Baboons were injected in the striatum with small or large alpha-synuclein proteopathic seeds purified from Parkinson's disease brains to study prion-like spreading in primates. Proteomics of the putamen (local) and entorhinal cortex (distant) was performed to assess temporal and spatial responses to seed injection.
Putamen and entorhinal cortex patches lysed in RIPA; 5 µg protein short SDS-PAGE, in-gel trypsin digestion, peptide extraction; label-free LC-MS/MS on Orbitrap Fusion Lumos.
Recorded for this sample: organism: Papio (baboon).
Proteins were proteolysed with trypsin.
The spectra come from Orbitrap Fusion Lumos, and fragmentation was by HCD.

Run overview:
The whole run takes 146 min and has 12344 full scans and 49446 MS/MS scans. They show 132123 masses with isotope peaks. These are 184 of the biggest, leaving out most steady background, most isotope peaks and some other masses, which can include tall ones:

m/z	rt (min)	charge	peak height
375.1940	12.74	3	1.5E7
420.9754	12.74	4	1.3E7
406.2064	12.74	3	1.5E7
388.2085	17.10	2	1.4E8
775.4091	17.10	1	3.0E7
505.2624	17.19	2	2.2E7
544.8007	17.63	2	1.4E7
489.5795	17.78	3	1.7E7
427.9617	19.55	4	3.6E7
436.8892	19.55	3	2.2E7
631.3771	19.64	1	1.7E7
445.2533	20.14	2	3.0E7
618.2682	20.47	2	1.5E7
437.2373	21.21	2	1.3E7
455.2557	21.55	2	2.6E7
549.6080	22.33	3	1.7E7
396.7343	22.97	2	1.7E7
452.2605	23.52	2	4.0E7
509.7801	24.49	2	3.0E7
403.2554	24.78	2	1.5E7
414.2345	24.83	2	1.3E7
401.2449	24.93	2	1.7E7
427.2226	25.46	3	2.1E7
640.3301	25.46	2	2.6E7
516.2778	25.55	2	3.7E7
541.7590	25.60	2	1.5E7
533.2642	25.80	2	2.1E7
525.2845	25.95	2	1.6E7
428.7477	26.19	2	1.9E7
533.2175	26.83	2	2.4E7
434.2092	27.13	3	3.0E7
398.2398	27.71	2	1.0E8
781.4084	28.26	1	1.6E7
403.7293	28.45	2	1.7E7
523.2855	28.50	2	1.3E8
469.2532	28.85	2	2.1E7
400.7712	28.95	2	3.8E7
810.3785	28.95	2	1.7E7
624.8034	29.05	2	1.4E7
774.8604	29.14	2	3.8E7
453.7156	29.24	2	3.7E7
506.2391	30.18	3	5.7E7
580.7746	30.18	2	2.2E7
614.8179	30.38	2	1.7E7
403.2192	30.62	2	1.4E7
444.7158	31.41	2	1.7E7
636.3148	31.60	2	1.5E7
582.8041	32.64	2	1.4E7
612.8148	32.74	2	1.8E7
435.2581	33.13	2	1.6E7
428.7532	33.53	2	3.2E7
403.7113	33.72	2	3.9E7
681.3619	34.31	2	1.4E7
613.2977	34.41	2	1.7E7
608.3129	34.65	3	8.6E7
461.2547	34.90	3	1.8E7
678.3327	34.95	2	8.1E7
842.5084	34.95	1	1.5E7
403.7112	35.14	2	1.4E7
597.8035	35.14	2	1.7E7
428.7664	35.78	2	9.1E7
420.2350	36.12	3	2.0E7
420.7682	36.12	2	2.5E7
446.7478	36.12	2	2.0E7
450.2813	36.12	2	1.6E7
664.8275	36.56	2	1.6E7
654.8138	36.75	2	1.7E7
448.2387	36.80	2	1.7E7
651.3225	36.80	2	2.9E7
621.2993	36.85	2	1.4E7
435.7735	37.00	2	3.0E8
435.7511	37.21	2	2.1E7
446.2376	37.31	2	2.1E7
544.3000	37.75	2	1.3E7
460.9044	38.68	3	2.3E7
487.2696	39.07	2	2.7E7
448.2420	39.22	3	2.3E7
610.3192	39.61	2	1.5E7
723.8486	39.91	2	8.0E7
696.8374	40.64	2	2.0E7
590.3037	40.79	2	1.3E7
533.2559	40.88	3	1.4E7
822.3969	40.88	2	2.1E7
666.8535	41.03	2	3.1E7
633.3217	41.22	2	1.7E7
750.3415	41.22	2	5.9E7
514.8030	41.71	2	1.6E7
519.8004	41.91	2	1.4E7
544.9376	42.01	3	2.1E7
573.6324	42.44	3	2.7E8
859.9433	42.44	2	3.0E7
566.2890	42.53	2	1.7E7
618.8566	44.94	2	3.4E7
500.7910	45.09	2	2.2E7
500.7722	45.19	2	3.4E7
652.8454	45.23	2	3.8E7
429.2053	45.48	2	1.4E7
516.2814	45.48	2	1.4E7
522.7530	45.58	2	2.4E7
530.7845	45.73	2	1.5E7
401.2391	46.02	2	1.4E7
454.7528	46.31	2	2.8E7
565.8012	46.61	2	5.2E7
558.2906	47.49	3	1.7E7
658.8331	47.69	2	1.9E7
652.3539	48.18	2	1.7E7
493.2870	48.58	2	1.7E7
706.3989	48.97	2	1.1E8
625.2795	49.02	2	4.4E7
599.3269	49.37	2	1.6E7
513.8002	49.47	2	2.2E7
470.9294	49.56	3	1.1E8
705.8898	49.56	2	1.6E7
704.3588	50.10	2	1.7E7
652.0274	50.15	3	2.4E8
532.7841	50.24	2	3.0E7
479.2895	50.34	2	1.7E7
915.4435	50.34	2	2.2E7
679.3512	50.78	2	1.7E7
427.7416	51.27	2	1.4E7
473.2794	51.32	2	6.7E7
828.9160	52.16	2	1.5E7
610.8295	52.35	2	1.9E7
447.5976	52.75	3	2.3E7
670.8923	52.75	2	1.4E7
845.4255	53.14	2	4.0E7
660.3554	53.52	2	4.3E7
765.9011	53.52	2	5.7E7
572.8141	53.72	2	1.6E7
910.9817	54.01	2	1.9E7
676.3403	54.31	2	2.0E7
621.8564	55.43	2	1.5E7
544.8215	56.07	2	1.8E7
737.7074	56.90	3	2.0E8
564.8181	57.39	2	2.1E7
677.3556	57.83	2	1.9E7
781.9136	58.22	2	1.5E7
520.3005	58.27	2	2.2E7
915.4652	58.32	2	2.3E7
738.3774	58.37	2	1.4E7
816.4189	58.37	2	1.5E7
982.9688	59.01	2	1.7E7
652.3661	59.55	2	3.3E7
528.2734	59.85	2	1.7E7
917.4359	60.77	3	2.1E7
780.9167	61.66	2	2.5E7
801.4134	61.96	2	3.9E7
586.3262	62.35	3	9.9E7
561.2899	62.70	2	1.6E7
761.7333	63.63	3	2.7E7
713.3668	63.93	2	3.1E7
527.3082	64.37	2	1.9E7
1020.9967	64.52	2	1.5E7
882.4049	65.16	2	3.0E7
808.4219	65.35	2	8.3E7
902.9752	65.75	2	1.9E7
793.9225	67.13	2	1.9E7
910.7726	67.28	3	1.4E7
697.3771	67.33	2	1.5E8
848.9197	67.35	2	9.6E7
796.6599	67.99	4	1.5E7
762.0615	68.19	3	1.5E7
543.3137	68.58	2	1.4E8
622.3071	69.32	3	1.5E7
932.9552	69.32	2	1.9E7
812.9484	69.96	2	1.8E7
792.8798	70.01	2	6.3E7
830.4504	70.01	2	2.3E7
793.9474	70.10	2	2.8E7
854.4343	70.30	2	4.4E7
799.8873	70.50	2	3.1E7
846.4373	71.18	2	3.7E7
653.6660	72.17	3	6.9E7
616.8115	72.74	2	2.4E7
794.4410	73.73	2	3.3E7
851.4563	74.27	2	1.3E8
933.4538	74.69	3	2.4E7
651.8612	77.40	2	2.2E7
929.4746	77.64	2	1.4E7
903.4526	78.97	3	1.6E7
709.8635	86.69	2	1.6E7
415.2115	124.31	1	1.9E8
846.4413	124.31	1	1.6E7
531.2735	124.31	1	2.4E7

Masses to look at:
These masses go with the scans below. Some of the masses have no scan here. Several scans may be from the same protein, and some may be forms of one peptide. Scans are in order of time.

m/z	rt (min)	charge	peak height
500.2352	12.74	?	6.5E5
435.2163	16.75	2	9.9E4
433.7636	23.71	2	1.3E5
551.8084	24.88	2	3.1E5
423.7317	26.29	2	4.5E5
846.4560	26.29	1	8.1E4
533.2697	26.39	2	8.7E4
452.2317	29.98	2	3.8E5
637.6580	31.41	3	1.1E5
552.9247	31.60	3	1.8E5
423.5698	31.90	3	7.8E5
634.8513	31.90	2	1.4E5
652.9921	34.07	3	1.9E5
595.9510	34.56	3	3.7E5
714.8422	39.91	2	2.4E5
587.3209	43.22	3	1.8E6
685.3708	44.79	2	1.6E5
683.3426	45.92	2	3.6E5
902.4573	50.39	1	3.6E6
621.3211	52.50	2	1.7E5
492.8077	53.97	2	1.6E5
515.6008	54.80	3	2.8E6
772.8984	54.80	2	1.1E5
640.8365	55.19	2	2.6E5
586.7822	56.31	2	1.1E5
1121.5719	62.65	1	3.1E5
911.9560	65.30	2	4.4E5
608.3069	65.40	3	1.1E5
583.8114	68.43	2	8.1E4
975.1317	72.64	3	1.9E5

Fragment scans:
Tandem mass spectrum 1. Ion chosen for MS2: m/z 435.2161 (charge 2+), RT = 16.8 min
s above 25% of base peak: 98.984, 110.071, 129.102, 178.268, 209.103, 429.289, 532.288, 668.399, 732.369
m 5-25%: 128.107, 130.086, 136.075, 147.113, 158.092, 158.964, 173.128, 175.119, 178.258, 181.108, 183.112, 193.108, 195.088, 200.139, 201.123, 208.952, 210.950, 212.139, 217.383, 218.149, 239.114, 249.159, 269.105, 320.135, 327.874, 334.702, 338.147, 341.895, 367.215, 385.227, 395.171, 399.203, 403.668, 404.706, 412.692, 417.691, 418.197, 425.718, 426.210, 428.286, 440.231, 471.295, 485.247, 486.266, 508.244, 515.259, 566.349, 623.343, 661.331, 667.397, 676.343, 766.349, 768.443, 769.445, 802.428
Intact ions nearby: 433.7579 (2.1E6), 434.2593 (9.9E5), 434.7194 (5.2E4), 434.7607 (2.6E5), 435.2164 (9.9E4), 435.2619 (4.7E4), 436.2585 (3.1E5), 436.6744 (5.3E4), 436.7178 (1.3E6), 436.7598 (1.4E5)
Best candidate: HAEPPYR
Confidence in the match: 0.95
Protein: Protein piccolo (PCLO, A0A8I5NH78, Papio anubis)
Interpreted peaks:
| m/z | ion |
|---|---|
| 175.119 | y1 |
| 532.288 | y4 |
| 661.331 | y5 |
| 732.369 | y6 |
| 209.103 | b2 |
| 338.147 | b3 |
| 158.092 | y1-NH3 |
| 515.259 | y4-NH3 |
| 320.135 | b3-H2O |
| 181.108 | a2 |
| 426.210 | precursor-H2O 2+ |
| 110.071 | immonium H |
| 136.075 | immonium Y |

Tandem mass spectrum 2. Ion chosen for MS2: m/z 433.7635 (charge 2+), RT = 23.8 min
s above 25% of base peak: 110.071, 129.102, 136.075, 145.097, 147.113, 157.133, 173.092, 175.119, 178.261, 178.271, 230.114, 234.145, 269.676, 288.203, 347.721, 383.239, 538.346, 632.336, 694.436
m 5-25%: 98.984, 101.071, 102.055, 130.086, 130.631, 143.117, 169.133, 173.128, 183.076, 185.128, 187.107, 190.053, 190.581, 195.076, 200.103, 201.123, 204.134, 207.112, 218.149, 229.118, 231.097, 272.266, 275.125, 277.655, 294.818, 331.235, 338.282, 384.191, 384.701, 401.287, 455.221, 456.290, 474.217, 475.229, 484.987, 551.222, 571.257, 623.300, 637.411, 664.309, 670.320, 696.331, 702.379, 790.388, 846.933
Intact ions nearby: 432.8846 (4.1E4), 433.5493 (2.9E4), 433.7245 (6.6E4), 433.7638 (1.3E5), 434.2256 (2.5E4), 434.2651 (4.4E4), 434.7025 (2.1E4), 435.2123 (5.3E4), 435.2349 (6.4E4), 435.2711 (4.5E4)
Best candidate: TAGVHIIR
Confidence in the match: 0.99
Protein: Hepatic and glial cell adhesion molecule (HEPACAM, A0A096MPM8, Papio anubis)
Interpreted peaks:
| m/z | ion |
|---|---|
| 175.119 | y1 |
| 288.203 | y2 |
| 401.287 | y3 |
| 538.346 | y4 |
| 269.676 | y4 2+ |
| 637.411 | y5 |
| 694.436 | y6 |
| 347.721 | y6 2+ |
| 383.239 | y7 2+ |
| 173.092 | b2 |
| 230.114 | b3 |
| 145.097 | a2 |
| 110.071 | immonium H |

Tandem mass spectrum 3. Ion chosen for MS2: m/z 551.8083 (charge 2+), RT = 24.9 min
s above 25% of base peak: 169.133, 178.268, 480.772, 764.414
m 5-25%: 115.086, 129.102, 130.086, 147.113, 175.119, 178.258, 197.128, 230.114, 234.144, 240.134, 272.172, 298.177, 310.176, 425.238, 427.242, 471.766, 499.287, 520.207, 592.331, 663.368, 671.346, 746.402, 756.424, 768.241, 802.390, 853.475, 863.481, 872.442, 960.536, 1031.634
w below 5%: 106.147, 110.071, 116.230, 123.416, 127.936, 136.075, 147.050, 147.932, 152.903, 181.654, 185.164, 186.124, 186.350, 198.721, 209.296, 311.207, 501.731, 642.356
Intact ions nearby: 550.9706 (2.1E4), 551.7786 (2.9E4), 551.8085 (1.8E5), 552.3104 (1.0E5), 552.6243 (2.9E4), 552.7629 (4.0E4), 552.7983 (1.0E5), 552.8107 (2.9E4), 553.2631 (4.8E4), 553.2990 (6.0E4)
Best candidate: AAPVTATSAVSK
Confidence in the match: 0.99
Protein: Protein piccolo (PCLO, A0A8I5NH78, Papio anubis)
Interpreted peaks:
| m/z | ion |
|---|---|
| 147.113 | y1 |
| 234.144 | y2 |
| 592.331 | y6 |
| 663.368 | y7 |
| 764.414 | y8 |
| 863.481 | y9 |
| 960.536 | y10 |
| 480.772 | y10 2+ |
| 240.134 | b3 |
| 129.102 | y1-H2O |
| 130.086 | y1-NH3 |
| 746.402 | y8-H2O |
| 471.766 | y10-H2O 2+ |
| 115.086 | a2 |
| 169.133 | PV-CO internal |
| 197.128 | PV internal |
| 298.177 | PVT internal |

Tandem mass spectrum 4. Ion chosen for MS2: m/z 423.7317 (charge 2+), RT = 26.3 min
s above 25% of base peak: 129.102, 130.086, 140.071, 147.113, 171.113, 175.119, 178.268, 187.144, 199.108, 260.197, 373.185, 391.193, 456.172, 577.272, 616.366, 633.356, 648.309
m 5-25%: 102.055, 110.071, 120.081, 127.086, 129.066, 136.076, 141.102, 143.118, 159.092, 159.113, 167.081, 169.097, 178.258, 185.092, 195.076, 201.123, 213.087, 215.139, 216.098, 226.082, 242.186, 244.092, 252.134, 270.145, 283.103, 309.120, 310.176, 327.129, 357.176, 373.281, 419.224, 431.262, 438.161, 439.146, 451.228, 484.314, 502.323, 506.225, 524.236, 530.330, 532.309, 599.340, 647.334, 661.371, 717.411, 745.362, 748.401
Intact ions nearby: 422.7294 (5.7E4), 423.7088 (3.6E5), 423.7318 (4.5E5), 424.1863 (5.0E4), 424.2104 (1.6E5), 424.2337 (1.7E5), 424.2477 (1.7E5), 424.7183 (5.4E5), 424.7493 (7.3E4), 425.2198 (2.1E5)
Best candidate: ETNELLK
Confidence in the match: 0.99
Protein: Syntaxin-12 (STX12, A0A096MY17, Papio anubis)
Interpreted peaks:
| m/z | ion |
|---|---|
| 147.113 | y1 |
| 260.197 | y2 |
| 373.281 | y3 |
| 502.323 | y4 |
| 616.366 | y5 |
| 717.411 | y6 |
| 129.102 | y1-H2O |
| 130.086 | y1-NH3 |
| 242.186 | y2-H2O |
| 484.314 | y4-H2O |
| 599.340 | y5-NH3 |
| 213.087 | b2-H2O |
| 327.129 | b3-H2O |
| 456.172 | b4-H2O |
| 102.055 | a1 |
| 357.176 | NEL internal |

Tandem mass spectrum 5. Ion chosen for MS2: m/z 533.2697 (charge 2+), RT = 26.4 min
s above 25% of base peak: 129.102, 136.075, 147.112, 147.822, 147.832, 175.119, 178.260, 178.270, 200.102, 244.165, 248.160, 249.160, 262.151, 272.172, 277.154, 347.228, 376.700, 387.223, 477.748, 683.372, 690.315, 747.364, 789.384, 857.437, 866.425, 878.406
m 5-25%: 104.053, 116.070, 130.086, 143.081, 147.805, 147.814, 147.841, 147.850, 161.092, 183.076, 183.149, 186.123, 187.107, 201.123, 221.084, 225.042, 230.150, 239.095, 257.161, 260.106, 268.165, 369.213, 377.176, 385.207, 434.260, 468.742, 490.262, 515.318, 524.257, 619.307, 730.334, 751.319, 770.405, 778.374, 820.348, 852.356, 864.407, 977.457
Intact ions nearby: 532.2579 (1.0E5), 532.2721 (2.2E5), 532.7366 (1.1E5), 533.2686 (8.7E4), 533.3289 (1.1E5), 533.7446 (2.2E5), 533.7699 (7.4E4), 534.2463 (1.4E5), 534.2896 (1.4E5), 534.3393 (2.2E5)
Best candidate: LYVANAGDSR
Confidence in the match: 0.80
Protein: Protein phosphatase, Mg2+/Mn2+ dependent 1H (PPM1H, A0A096MW02, Papio anubis), if the peptide is right
Interpreted peaks:
| m/z | ion |
|---|---|
| 175.119 | y1 |
| 262.151 | y2 |
| 377.176 | y3 |
| 690.315 | y7 |
| 789.384 | y8 |
| 277.154 | b2 |
| 249.160 | a2 |
| 136.075 | immonium Y |

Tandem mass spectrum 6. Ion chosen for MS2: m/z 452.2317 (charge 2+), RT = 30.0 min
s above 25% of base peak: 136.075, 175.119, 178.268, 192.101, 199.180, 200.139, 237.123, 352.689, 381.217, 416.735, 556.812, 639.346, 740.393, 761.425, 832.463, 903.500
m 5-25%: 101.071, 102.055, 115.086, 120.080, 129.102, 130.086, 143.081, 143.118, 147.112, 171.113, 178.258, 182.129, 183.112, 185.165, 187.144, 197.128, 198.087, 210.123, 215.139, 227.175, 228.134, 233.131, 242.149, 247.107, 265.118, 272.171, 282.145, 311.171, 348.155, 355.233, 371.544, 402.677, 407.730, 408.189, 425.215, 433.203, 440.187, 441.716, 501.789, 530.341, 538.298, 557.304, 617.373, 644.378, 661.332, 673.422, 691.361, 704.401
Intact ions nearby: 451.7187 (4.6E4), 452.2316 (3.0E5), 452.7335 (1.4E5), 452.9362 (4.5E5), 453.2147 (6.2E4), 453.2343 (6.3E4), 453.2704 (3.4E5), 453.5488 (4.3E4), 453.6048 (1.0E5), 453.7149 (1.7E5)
Best candidate: YTTLSYR
Confidence in the match: 0.99
Protein: AP2-associated protein kinase 1 (AAK1, A0A096NY24, Papio anubis)
Interpreted peaks:
| m/z | ion |
|---|---|
| 175.119 | y1 |
| 425.215 | y3 |
| 538.298 | y4 |
| 639.346 | y5 |
| 740.393 | y6 |
| 265.118 | b2 |
| 408.189 | y3-NH3 |
| 311.171 | y5-H2O 2+ |
| 247.107 | b2-H2O |
| 348.155 | b3-H2O |
| 237.123 | a2 |
| 136.075 | immonium Y |
Likely co-fragmented peptide: LIQVAAGSSNLKR (3+), giving b2 227.175, b3 355.233, y4 530.341, y5 617.373, y6 704.401, y7 761.425, y8 832.463, y9 903.500

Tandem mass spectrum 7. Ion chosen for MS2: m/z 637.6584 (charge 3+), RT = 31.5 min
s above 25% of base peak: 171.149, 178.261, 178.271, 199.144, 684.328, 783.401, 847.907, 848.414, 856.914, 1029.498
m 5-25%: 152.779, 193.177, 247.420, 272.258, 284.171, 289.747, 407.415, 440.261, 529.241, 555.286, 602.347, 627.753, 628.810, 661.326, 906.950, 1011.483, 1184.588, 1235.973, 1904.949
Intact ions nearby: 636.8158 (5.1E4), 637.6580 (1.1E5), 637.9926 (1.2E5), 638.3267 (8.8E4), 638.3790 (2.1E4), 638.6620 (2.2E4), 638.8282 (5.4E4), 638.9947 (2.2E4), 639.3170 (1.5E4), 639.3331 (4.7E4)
Best candidate: VVYEVHSGGTVVEN(deam)GVHK
Confidence in the match: 0.99
Protein: PALM2 and AKAP2 fusion (PALM2AKAP2, A0A8I5R5Q8, Papio anubis)
Interpreted peaks:
| m/z | ion |
|---|---|
| 284.171 | y2 |
| 440.261 | y4 |
| 555.286 | y5 |
| 684.328 | y6 |
| 783.401 | y7 |
| 1184.588 | y12 |
| 661.326 | y13 2+ |
| 856.914 | y16 2+ |
| 199.144 | b2 |
| 1029.498 | b10 |
| 847.907 | y16-H2O 2+ |
| 1011.483 | b10-H2O |
| 171.149 | a2 |
| 529.241 | YEVH internal |
| 848.414 | y16-H2O 2+ isotope |

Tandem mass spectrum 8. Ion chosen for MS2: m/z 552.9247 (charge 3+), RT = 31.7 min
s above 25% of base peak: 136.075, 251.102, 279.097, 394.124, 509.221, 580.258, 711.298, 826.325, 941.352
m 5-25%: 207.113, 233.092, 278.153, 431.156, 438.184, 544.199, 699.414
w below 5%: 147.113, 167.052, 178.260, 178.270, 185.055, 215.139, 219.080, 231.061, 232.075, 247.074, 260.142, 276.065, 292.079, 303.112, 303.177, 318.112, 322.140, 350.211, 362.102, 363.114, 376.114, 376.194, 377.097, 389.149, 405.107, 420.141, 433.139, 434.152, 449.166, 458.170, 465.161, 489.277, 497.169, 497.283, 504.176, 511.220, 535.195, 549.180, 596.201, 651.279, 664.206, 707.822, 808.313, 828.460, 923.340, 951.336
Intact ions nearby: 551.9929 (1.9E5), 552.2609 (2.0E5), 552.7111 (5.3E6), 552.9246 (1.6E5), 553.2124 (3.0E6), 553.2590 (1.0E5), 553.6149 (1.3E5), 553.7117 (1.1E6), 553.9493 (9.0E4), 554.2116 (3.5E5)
Best candidate: EILSDDKHDWDQR
Confidence in the match: 0.90
Protein: CLIP-associating protein 1 (CLASP2, A0A2I3MS40, Papio anubis)
Interpreted peaks:
| m/z | ion |
|---|---|
| 303.177 | y2 |
| 651.279 | y10 2+ |
| 707.822 | y11 2+ |
| 215.139 | a2 |
Likely co-fragmented peptide: YDDMAAC(cam)MK (2+), giving y1 147.113, y2 278.153, b2 279.097, b3 394.124, y3 438.184, y4 509.221, y5 580.258, b5 596.201, y6 711.298, y7 826.325, y8 941.352

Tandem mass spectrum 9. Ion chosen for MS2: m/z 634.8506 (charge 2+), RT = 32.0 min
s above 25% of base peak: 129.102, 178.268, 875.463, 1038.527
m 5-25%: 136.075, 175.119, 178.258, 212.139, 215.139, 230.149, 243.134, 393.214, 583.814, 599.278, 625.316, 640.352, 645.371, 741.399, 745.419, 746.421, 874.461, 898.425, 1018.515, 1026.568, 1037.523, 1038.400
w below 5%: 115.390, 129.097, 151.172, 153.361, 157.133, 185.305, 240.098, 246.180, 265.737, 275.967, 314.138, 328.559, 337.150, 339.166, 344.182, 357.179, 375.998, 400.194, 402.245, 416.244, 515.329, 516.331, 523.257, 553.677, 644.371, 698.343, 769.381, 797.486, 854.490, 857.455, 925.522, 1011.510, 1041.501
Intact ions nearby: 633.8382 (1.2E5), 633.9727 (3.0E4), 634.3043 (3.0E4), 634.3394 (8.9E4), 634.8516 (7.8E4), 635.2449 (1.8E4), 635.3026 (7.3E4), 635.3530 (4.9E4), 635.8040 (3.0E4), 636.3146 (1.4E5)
Best candidate: IETALTSLHQR
Confidence in the match: 0.90
Protein: Neuronal pentraxin 1 (NPTX1, A0A8I5R531, Papio anubis)
Interpreted peaks:
| m/z | ion |
|---|---|
| 175.119 | y1 |
| 640.352 | y5 |
| 741.399 | y6 |
| 854.490 | y7 |
| 925.522 | y8 |
| 1026.568 | y9 |
| 243.134 | b2 |
| 344.182 | b3 |
| 215.139 | a2 |
Likely co-fragmented peptide: TKYETELNLR (2+), giving b2 230.149, b3 393.214, y3 402.245, y4 515.329, y5 644.371, y6 745.419, y7 874.461, y8 1037.523

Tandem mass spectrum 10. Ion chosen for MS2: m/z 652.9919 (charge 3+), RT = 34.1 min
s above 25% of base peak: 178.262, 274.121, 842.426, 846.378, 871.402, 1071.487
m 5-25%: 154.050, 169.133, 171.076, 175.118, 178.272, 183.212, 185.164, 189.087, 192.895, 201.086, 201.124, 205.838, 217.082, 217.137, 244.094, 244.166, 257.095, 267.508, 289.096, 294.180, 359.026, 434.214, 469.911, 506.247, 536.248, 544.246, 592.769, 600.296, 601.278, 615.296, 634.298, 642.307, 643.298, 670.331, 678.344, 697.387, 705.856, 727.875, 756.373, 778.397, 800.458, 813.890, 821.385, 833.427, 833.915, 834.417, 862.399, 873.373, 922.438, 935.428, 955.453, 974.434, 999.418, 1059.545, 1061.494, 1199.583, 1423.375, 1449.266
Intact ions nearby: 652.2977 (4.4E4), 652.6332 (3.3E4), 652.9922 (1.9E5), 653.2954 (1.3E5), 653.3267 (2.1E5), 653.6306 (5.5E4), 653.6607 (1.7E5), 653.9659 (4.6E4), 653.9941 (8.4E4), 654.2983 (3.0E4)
Best candidate: IC(cam)QTVGVKPGAPDEAVC(cam)R
Confidence in the match: 0.99
Protein: Tubulin-specific chaperone D (TBCD, A0A096NTQ7, Papio anubis)
Interpreted peaks:
| m/z | ion |
|---|---|
| 175.118 | y1 |
| 434.214 | y3 |
| 634.298 | y5 |
| 846.378 | y7 |
| 974.434 | y9 |
| 1071.487 | y10 |
| 536.248 | y10 2+ |
| 1199.583 | y11 |
| 600.296 | y11 2+ |
| 678.344 | y13 2+ |
| 727.875 | y14 2+ |
| 778.397 | y15 2+ |
| 842.426 | y16 2+ |
| 922.438 | y17 2+ |
| 615.296 | y17 3+ |
| 274.121 | b2 |
| 833.427 | y16-H2O 2+ |
| 833.915 | y16-NH3 2+ |
| 834.417 | y16-NH3 2+ isotope |

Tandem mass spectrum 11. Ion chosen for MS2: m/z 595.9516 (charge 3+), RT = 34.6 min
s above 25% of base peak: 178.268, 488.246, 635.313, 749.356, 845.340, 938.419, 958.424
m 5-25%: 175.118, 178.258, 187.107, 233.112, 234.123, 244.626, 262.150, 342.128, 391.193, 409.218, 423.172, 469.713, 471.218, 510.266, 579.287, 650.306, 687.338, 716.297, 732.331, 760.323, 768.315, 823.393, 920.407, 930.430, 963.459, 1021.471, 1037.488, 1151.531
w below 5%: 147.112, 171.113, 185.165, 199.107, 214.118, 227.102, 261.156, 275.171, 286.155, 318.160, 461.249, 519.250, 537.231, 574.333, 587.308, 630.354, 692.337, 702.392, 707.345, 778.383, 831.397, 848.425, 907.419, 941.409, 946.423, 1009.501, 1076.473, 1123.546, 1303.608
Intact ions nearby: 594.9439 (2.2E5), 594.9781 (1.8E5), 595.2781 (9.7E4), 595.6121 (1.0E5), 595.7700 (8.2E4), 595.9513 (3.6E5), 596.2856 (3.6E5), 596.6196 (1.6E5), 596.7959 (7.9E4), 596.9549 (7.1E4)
Best candidate: AVTHTSPEDVNFPESR
Confidence in the match: 0.99
Protein: Tubulin-specific chaperone D (TBCD, A0A096NTQ7, Papio anubis)
Interpreted peaks:
| m/z | ion |
|---|---|
| 175.118 | y1 |
| 262.150 | y2 |
| 391.193 | y3 |
| 488.246 | y4 |
| 244.626 | y4 2+ |
| 635.313 | y5 |
| 318.160 | y5 2+ |
| 749.356 | y6 |
| 848.425 | y7 |
| 963.459 | y8 |
| 171.113 | b2 |
| 409.218 | b4 |
| 510.266 | b5 |
| 823.393 | b8 |
| 938.419 | b9 |
| 469.713 | b9 2+ |
| 1037.488 | b10 |
| 519.250 | b10 2+ |
| 1151.531 | b11 |
| 471.218 | y4-NH3 |
| 732.331 | y6-NH3 |
| 831.397 | y7-NH3 |
| 946.423 | y8-NH3 |
| 579.287 | b6-H2O |
| 920.407 | b9-H2O |
| 199.107 | PE-CO internal |
| 214.118 | VN internal |
| 227.102 | PE internal |
| 342.128 | PED internal |

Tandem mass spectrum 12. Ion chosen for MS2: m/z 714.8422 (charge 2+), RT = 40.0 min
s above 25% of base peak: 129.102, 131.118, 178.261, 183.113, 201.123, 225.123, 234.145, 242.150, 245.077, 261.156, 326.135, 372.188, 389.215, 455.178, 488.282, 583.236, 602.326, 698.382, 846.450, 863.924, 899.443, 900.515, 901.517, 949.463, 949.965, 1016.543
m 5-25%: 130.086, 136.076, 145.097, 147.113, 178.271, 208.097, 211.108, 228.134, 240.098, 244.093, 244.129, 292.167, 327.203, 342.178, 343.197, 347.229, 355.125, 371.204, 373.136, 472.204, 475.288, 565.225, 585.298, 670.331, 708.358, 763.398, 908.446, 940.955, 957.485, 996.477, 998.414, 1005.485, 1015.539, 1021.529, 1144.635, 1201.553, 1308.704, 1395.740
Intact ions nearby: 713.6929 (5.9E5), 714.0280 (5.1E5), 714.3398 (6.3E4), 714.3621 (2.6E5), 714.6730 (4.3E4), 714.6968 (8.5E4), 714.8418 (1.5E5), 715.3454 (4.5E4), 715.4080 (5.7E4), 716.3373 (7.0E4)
Best candidate: not identified
A peptide near this m/z would explain some peaks: LQTASDESYKDPTNIQLSK (3+), giving y1 147.113, y2 234.145, b2 242.150, b3 343.197, y3 347.229, y4 475.288, y8 900.515, y9 1015.539

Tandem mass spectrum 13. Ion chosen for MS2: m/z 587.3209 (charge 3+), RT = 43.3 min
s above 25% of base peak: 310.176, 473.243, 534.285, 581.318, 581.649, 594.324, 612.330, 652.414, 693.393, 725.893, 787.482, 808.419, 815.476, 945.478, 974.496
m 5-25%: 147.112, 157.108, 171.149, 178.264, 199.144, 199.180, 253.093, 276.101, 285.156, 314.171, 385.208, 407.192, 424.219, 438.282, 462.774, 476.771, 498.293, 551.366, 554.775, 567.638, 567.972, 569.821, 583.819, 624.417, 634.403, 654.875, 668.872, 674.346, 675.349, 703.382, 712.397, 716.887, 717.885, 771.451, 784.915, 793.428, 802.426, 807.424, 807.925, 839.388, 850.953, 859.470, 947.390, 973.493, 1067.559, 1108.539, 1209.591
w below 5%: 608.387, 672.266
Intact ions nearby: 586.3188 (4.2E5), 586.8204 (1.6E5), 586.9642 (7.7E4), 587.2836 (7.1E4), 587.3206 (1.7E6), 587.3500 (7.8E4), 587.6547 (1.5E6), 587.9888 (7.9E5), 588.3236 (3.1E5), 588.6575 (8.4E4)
Best candidate: RPAILTYHDVGLNYK
Confidence in the match: 0.99
Protein: Protein NDRG2 (NDRG2, A0A096NNN1, Papio anubis)
Interpreted peaks:
| m/z | ion |
|---|---|
| 147.112 | y1 |
| 310.176 | y2 |
| 424.219 | y3 |
| 594.324 | y5 |
| 693.393 | y6 |
| 808.419 | y7 |
| 945.478 | y8 |
| 473.243 | y8 2+ |
| 1108.539 | y9 |
| 554.775 | y9 2+ |
| 1209.591 | y10 |
| 802.426 | y14 2+ |
| 438.282 | b4 |
| 551.366 | b5 |
| 652.414 | b6 |
| 815.476 | b7 |
| 476.771 | b8 2+ |
| 1067.559 | b9 |
| 534.285 | b9 2+ |
| 583.819 | b10 2+ |
| 612.330 | b11 2+ |
| 668.872 | b12 2+ |
| 725.893 | b13 2+ |
| 807.424 | b14 2+ |
| 407.192 | y3-NH3 |
| 793.428 | y14-H2O 2+ |
| 634.403 | b6-H2O |
| 716.887 | b13-H2O 2+ |
| 624.417 | a6 |
| 787.482 | a7 |
| 581.318 | precursor-H2O 3+ |
| 581.649 | precursor-NH3 3+ |
| 253.093 | HD internal |
| 285.156 | GLN internal |
| 807.925 | b14 2+ isotope |
Likely co-fragmented peptide: VVDALGNAIDGK (2+), giving b2 199.144, b3 314.171, b4 385.208, b5 498.293, y7 674.346, y10 973.493

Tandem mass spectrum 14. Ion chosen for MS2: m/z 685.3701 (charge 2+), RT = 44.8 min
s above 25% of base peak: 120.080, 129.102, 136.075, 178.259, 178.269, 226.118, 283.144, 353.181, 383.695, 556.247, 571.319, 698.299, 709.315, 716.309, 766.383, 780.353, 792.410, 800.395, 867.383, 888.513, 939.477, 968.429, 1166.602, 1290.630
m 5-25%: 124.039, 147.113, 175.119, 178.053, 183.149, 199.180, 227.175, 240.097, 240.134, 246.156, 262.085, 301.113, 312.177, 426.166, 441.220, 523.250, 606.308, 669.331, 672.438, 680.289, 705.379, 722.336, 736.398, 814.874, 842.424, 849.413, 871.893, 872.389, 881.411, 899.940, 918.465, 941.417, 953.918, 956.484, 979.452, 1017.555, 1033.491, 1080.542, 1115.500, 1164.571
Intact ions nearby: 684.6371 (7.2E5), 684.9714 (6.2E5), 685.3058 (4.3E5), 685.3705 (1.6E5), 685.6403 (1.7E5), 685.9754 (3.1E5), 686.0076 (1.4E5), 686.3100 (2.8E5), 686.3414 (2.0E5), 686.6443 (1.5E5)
Best candidate: (pyro)-QQIESEVANLKK
Confidence in the match: 0.90
Protein: COP9 signalosome subunit 7A (COPS7A, A0A096N053, Papio anubis)
Interpreted peaks:
| m/z | ion |
|---|---|
| 147.113 | y1 |
| 672.438 | y6 |
| 888.513 | y8 |
| 1017.555 | y9 |
| 240.097 | b2 |
| 353.181 | b3 |
| 698.299 | b6 |
| 129.102 | y1-H2O |
| 680.289 | b6-H2O |
Likely co-fragmented peptide: GSLDYRPLTTADPIDEHR (3+), giving y1 175.119, y2 312.177, y3 441.220, y4 556.247, y5 669.331, y6 766.383, y7 881.411, b12 1290.630

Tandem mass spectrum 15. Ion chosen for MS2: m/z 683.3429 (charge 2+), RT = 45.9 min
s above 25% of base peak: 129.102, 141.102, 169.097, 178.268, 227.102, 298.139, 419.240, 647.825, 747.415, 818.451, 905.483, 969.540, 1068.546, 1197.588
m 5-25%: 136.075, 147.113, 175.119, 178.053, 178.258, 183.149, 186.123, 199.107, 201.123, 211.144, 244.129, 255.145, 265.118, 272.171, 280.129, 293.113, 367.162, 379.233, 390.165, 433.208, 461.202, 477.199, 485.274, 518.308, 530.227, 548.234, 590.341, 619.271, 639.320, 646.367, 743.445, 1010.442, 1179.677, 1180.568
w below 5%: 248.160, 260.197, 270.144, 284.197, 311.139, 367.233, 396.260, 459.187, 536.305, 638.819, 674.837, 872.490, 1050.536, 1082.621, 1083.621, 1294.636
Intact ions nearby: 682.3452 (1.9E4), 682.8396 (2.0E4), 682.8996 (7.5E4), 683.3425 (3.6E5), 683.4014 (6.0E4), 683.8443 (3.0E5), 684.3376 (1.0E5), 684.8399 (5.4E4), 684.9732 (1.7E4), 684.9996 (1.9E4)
Best candidate: APEYSATQVFPR
Confidence in the match: 0.99
Protein: Tubulin-specific chaperone D (TBCD, A0A096NTQ7, Papio anubis)
Interpreted peaks:
| m/z | ion |
|---|---|
| 175.119 | y1 |
| 272.171 | y2 |
| 419.240 | y3 |
| 518.308 | y4 |
| 646.367 | y5 |
| 747.415 | y6 |
| 818.451 | y7 |
| 905.483 | y8 |
| 1068.546 | y9 |
| 1197.588 | y10 |
| 1294.636 | y11 |
| 647.825 | y11 2+ |
| 169.097 | b2 |
| 298.139 | b3 |
| 461.202 | b4 |
| 548.234 | b5 |
| 619.271 | b6 |
| 255.145 | y2-NH3 |
| 1050.536 | y9-H2O |
| 1180.568 | y10-NH3 |
| 638.819 | y11-H2O 2+ |
| 280.129 | b3-H2O |
| 530.227 | b5-H2O |
| 141.102 | a2 |
| 270.144 | a3 |
| 433.208 | a4 |
| 199.107 | PE-CO internal |
| 227.102 | PE internal |
| 265.118 | EY-CO internal |
| 293.113 | EY internal |
| 390.165 | PEY internal |
| 477.199 | PEYS internal |
| 136.075 | immonium Y |
Likely co-fragmented peptide: GKPLPEPVLWTK (2+), giving y1 147.113, b2 186.123, y2 248.160, b4 396.260, y6 743.445, y7 872.490, y8 969.540, y9 1082.621, y10 1179.677

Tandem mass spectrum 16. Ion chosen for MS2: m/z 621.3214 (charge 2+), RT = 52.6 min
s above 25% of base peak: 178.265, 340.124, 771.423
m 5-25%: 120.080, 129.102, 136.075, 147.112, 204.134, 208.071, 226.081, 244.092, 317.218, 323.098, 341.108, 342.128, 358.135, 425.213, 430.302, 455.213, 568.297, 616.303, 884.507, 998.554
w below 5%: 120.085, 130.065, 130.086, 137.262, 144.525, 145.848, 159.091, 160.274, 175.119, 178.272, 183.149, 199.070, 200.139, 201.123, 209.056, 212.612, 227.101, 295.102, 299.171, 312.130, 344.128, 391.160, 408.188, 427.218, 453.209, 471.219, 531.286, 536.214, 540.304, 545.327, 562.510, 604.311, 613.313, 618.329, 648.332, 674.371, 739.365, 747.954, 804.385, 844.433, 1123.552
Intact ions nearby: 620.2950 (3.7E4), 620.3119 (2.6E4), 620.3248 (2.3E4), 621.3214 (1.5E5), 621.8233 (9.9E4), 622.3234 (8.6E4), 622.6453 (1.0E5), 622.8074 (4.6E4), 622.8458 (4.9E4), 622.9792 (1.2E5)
Best candidate: ENNLPEDILGK
Confidence in the match: 0.99
Protein: DLG associated protein 1 (DLGAP1, A0A2I3MPH0, Papio anubis)
Interpreted peaks:
| m/z | ion |
|---|---|
| 147.112 | y1 |
| 204.134 | y2 |
| 317.218 | y3 |
| 430.302 | y4 |
| 545.327 | y5 |
| 674.371 | y6 |
| 771.423 | y7 |
| 884.507 | y8 |
| 998.554 | y9 |
| 244.092 | b2 |
| 358.135 | b3 |
| 471.219 | b4 |
| 129.102 | y1-H2O |
| 130.086 | y1-NH3 |
| 226.081 | b2-H2O |
| 340.124 | b3-H2O |
| 341.108 | b3-NH3 |
| 453.209 | b4-H2O |
| 227.101 | PE internal |
| 342.128 | PED internal |
| 455.213 | LPED internal |
| 568.297 | PEDIL internal |

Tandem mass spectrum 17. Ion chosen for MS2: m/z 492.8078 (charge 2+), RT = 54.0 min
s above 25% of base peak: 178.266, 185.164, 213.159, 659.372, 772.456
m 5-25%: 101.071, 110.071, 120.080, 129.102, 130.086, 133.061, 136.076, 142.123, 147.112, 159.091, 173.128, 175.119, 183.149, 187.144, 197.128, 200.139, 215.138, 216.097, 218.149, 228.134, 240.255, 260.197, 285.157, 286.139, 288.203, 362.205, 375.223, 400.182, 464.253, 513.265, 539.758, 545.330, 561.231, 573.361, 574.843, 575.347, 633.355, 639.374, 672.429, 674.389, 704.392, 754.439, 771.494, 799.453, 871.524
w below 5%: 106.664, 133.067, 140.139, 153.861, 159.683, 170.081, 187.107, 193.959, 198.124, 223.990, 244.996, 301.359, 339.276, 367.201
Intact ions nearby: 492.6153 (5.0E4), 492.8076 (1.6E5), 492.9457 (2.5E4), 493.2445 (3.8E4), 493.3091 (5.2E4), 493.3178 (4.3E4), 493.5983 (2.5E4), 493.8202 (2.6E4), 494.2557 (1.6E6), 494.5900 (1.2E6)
Best candidate: IVLNGIDLK
Confidence in the match: 0.99
Protein: UDP-N-acetylglucosamine--peptide N-acetylglucosaminyltransferase 110 kDa subunit (OGT, A0A096N3Z8, Papio anubis)
Interpreted peaks:
| m/z | ion |
|---|---|
| 147.112 | y1 |
| 260.197 | y2 |
| 375.223 | y3 |
| 545.330 | y5 |
| 659.372 | y6 |
| 772.456 | y7 |
| 871.524 | y8 |
| 213.159 | b2 |
| 129.102 | y1-H2O |
| 130.086 | y1-NH3 |
| 754.439 | y7-H2O |
| 185.164 | a2 |
| 200.139 | LN-CO internal |
| 228.134 | LN internal |
| 285.157 | LNG internal |
| 286.139 | GID internal |
| 400.182 | NGID internal |

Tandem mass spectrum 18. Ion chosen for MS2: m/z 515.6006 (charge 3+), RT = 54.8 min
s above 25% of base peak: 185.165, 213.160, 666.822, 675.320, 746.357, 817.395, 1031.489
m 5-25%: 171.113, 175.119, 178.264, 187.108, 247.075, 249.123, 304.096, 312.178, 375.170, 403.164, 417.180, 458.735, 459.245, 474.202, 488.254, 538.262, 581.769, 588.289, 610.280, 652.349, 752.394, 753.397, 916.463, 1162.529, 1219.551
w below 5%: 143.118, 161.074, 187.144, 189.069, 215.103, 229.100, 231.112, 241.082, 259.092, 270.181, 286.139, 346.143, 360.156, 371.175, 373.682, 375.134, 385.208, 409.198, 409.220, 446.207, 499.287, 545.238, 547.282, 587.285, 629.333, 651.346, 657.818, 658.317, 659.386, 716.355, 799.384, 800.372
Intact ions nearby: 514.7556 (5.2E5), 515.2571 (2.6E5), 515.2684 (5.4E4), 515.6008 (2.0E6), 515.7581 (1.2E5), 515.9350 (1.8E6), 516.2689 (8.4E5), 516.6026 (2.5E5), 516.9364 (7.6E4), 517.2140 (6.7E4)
Best candidate: IVIGMDVAASEFHR
Confidence in the match: 0.99
Protein: phosphopyruvate hydratase (ENO2, A0A096MTX5, Papio anubis)
Interpreted peaks:
| m/z | ion |
|---|---|
| 175.119 | y1 |
| 312.178 | y2 |
| 459.245 | y3 |
| 588.289 | y4 |
| 675.320 | y5 |
| 746.357 | y6 |
| 373.682 | y6 2+ |
| 817.395 | y7 |
| 409.198 | y7 2+ |
| 916.463 | y8 |
| 458.735 | y8 2+ |
| 1031.489 | y9 |
| 1162.529 | y10 |
| 581.769 | y10 2+ |
| 1219.551 | y11 |
| 610.280 | y11 2+ |
| 666.822 | y12 2+ |
| 716.355 | y13 2+ |
| 213.160 | b2 |
| 629.333 | b6 |
| 799.384 | y7-H2O |
| 800.372 | y7-NH3 |
| 657.818 | y12-H2O 2+ |
| 185.165 | a2 |
| 143.118 | IG-CO internal |
| 161.074 | GM-CO internal |
| 171.113 | IG internal |
| 187.108 | DV-CO internal |
| 189.069 | GM internal |
| 215.103 | DV internal |
| 247.075 | MD internal |
| 270.181 | VIG internal |
| 286.139 | DVA internal |
| 304.096 | GMD internal |
| 346.143 | MDV internal |
| 403.164 | GMDV internal |
| 417.180 | IGMD internal |
| 658.317 | y12-H2O 2+ isotope |
Likely co-fragmented peptide: EFTLEFSR (2+), giving y3 409.220, y4 538.262, y5 651.346, y6 752.394

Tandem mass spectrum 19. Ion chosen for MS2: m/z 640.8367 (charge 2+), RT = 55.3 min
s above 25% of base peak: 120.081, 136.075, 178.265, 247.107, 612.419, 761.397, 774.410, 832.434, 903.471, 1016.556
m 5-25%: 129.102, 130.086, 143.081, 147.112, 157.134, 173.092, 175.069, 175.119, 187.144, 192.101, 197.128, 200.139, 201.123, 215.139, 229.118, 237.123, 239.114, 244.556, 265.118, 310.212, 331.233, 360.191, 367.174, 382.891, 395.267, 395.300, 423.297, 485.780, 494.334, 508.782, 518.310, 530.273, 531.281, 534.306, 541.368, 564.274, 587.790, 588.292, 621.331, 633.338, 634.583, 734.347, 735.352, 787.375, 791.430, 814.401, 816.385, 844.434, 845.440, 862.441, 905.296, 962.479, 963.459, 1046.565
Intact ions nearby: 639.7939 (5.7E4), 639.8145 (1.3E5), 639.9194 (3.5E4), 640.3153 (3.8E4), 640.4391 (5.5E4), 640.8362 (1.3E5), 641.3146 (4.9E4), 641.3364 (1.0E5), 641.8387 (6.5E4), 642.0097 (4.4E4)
Best candidate: YTLAAQDLVMR
Confidence in the match: 0.99
Protein: Protein phosphatase, Mg2+/Mn2+ dependent 1H (PPM1H, A0A096MW02, Papio anubis)
Interpreted peaks:
| m/z | ion |
|---|---|
| 175.119 | y1 |
| 518.310 | y4 |
| 633.338 | y5 |
| 761.397 | y6 |
| 832.434 | y7 |
| 903.471 | y8 |
| 1016.556 | y9 |
| 508.782 | y9 2+ |
| 265.118 | b2 |
| 247.107 | b2-H2O |
| 360.191 | b3-H2O |
| 237.123 | a2 |
| 136.075 | immonium Y |

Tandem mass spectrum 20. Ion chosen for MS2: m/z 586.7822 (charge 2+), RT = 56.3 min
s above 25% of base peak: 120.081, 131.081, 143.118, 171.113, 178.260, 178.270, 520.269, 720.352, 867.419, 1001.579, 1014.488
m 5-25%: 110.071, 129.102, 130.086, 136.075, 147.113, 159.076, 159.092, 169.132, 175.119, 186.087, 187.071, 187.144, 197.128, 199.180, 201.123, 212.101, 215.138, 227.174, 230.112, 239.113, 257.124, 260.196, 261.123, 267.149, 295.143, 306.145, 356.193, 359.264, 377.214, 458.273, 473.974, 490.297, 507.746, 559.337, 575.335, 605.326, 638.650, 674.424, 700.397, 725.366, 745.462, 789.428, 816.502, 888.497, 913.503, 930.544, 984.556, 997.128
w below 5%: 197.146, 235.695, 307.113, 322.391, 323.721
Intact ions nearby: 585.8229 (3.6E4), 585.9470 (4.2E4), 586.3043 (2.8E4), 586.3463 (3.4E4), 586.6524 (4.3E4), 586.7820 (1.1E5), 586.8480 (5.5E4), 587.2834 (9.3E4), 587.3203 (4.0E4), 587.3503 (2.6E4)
Best candidate: SAFFDDLTTR
Confidence in the match: 0.99
Protein: Protein piccolo (PCLO, A0A8I5NH78, Papio anubis)
Interpreted peaks:
| m/z | ion |
|---|---|
| 175.119 | y1 |
| 377.214 | y3 |
| 490.297 | y4 |
| 605.326 | y5 |
| 720.352 | y6 |
| 867.419 | y7 |
| 1014.488 | y8 |
| 507.746 | y8 2+ |
| 159.076 | b2 |
| 306.145 | b3 |
| 131.081 | a2 |
| 120.081 | immonium F |

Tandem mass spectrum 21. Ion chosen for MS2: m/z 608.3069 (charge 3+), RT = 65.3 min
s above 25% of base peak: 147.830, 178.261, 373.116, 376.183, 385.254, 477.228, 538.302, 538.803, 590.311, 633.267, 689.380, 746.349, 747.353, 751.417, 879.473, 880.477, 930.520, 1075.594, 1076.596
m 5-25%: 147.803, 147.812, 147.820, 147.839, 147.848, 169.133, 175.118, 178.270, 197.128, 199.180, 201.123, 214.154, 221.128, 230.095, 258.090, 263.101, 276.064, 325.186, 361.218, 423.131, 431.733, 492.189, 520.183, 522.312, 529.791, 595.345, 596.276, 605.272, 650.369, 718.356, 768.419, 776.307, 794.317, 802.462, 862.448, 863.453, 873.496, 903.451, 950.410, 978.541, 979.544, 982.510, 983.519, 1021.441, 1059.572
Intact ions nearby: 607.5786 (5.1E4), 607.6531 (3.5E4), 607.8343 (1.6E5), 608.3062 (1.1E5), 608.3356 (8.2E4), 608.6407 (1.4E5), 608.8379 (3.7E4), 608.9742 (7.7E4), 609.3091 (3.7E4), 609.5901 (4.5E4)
Best candidate: TFEEDTAVGAIVLTGGDK
Confidence in the match: 0.90
Protein: Enoyl-CoA hydratase, mitochondrial (ECHS1, A0A096NSZ6, Papio anubis)
Interpreted peaks:
| m/z | ion |
|---|---|
| 376.183 | y4 |
| 477.228 | y5 |
| 590.311 | y6 |
| 689.380 | y7 |
| 802.462 | y8 |
| 873.496 | y9 |
| 930.520 | y10 |
| 794.317 | b7 |
| 950.410 | b9 |
| 1021.441 | b10 |
| 776.307 | b7-H2O |
| 221.128 | a2 |

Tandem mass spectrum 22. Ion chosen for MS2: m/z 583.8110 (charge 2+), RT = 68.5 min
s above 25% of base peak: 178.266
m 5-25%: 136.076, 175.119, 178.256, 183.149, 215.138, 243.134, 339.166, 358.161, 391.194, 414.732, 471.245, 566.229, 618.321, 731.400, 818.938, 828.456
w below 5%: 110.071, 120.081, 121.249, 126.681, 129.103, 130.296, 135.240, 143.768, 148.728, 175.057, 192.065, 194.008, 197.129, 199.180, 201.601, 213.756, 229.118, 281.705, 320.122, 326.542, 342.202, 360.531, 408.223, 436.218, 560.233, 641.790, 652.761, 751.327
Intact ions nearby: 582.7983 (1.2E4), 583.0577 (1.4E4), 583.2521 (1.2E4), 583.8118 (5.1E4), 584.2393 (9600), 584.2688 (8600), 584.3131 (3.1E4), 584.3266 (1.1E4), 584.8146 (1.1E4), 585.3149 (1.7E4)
Best candidate: (pyro)-QLNPINLTDR
Confidence in the match: 0.99
Protein: RNA 3'-terminal phosphate cyclase (RTCA, A0A096MT18, Papio anubis)
Interpreted peaks:
| m/z | ion |
|---|---|
| 175.119 | y1 |
| 391.194 | y3 |
| 618.321 | y5 |
| 731.400 | y6 |
| 828.456 | y7 |
| 414.732 | y7 2+ |
| 339.166 | b3 |
| 436.218 | b4 |
| 197.129 | a2 |
| 408.223 | a4 |

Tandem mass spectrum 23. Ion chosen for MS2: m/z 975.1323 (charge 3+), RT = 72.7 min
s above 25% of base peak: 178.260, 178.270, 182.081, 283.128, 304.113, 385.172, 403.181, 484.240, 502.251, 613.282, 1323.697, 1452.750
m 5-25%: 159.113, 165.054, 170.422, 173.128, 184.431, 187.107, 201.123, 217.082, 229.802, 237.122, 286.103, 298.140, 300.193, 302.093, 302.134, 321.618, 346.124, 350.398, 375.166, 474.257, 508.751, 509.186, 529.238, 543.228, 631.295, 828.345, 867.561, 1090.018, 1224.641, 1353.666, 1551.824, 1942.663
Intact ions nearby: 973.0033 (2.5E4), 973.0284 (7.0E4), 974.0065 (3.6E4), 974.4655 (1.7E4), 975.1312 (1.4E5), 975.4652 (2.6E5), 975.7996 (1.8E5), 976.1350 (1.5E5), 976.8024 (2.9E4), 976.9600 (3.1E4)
Best candidate: no reliable match

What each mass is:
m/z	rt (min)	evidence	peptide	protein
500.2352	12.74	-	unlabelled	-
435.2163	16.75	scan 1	HAEPPYR	PCLO
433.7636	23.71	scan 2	TAGVHIIR	HEPACAM
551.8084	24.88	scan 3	AAPVTATSAVSK	PCLO
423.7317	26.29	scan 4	ETNELLK	STX12
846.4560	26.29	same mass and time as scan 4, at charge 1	ETNELLK	STX12
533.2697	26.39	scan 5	LYVANAGDSR (uncertain)	PPM1H, if the peptide is right
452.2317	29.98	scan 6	YTTLSYR	AAK1
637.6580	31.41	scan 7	VVYEVHSGGTVVEN(deam)GVHK	PALM2AKAP2
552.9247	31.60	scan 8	EILSDDKHDWDQR	CLASP2
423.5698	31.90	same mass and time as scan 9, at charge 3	IETALTSLHQR	NPTX1
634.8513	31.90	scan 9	IETALTSLHQR	NPTX1
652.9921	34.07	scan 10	IC(cam)QTVGVKPGAPDEAVC(cam)R	TBCD
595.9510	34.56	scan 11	AVTHTSPEDVNFPESR	TBCD
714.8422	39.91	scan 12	unlabelled	-
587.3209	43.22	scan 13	RPAILTYHDVGLNYK	NDRG2
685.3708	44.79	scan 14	(pyro)-QQIESEVANLKK	COPS7A
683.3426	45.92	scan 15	APEYSATQVFPR	TBCD
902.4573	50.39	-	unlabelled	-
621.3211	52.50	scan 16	ENNLPEDILGK	DLGAP1
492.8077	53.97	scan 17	IVLNGIDLK	OGT
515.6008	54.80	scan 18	IVIGMDVAASEFHR	ENO2
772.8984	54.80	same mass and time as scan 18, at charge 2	IVIGMDVAASEFHR	ENO2
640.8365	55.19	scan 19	YTLAAQDLVMR	PPM1H
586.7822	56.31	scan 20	SAFFDDLTTR	PCLO
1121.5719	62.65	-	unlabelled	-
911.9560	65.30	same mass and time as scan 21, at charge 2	TFEEDTAVGAIVLTGGDK	ECHS1
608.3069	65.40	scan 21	TFEEDTAVGAIVLTGGDK	ECHS1
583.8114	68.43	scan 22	(pyro)-QLNPINLTDR	RTCA
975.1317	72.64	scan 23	unlabelled	-

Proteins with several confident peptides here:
- Scans 1, 3 and 20: 3 peptides of Protein piccolo (PCLO, A0A8I5NH78, Papio anubis). These scans cover residues 633-644, 1465-1474 and 2798-2804 of its 5171 residues.
- Scans 10, 11 and 15: 3 peptides of Tubulin-specific chaperone D (TBCD, A0A096NTQ7, Papio anubis). These scans cover residues 594-605, 800-815 and 825-842 of its 1255 residues.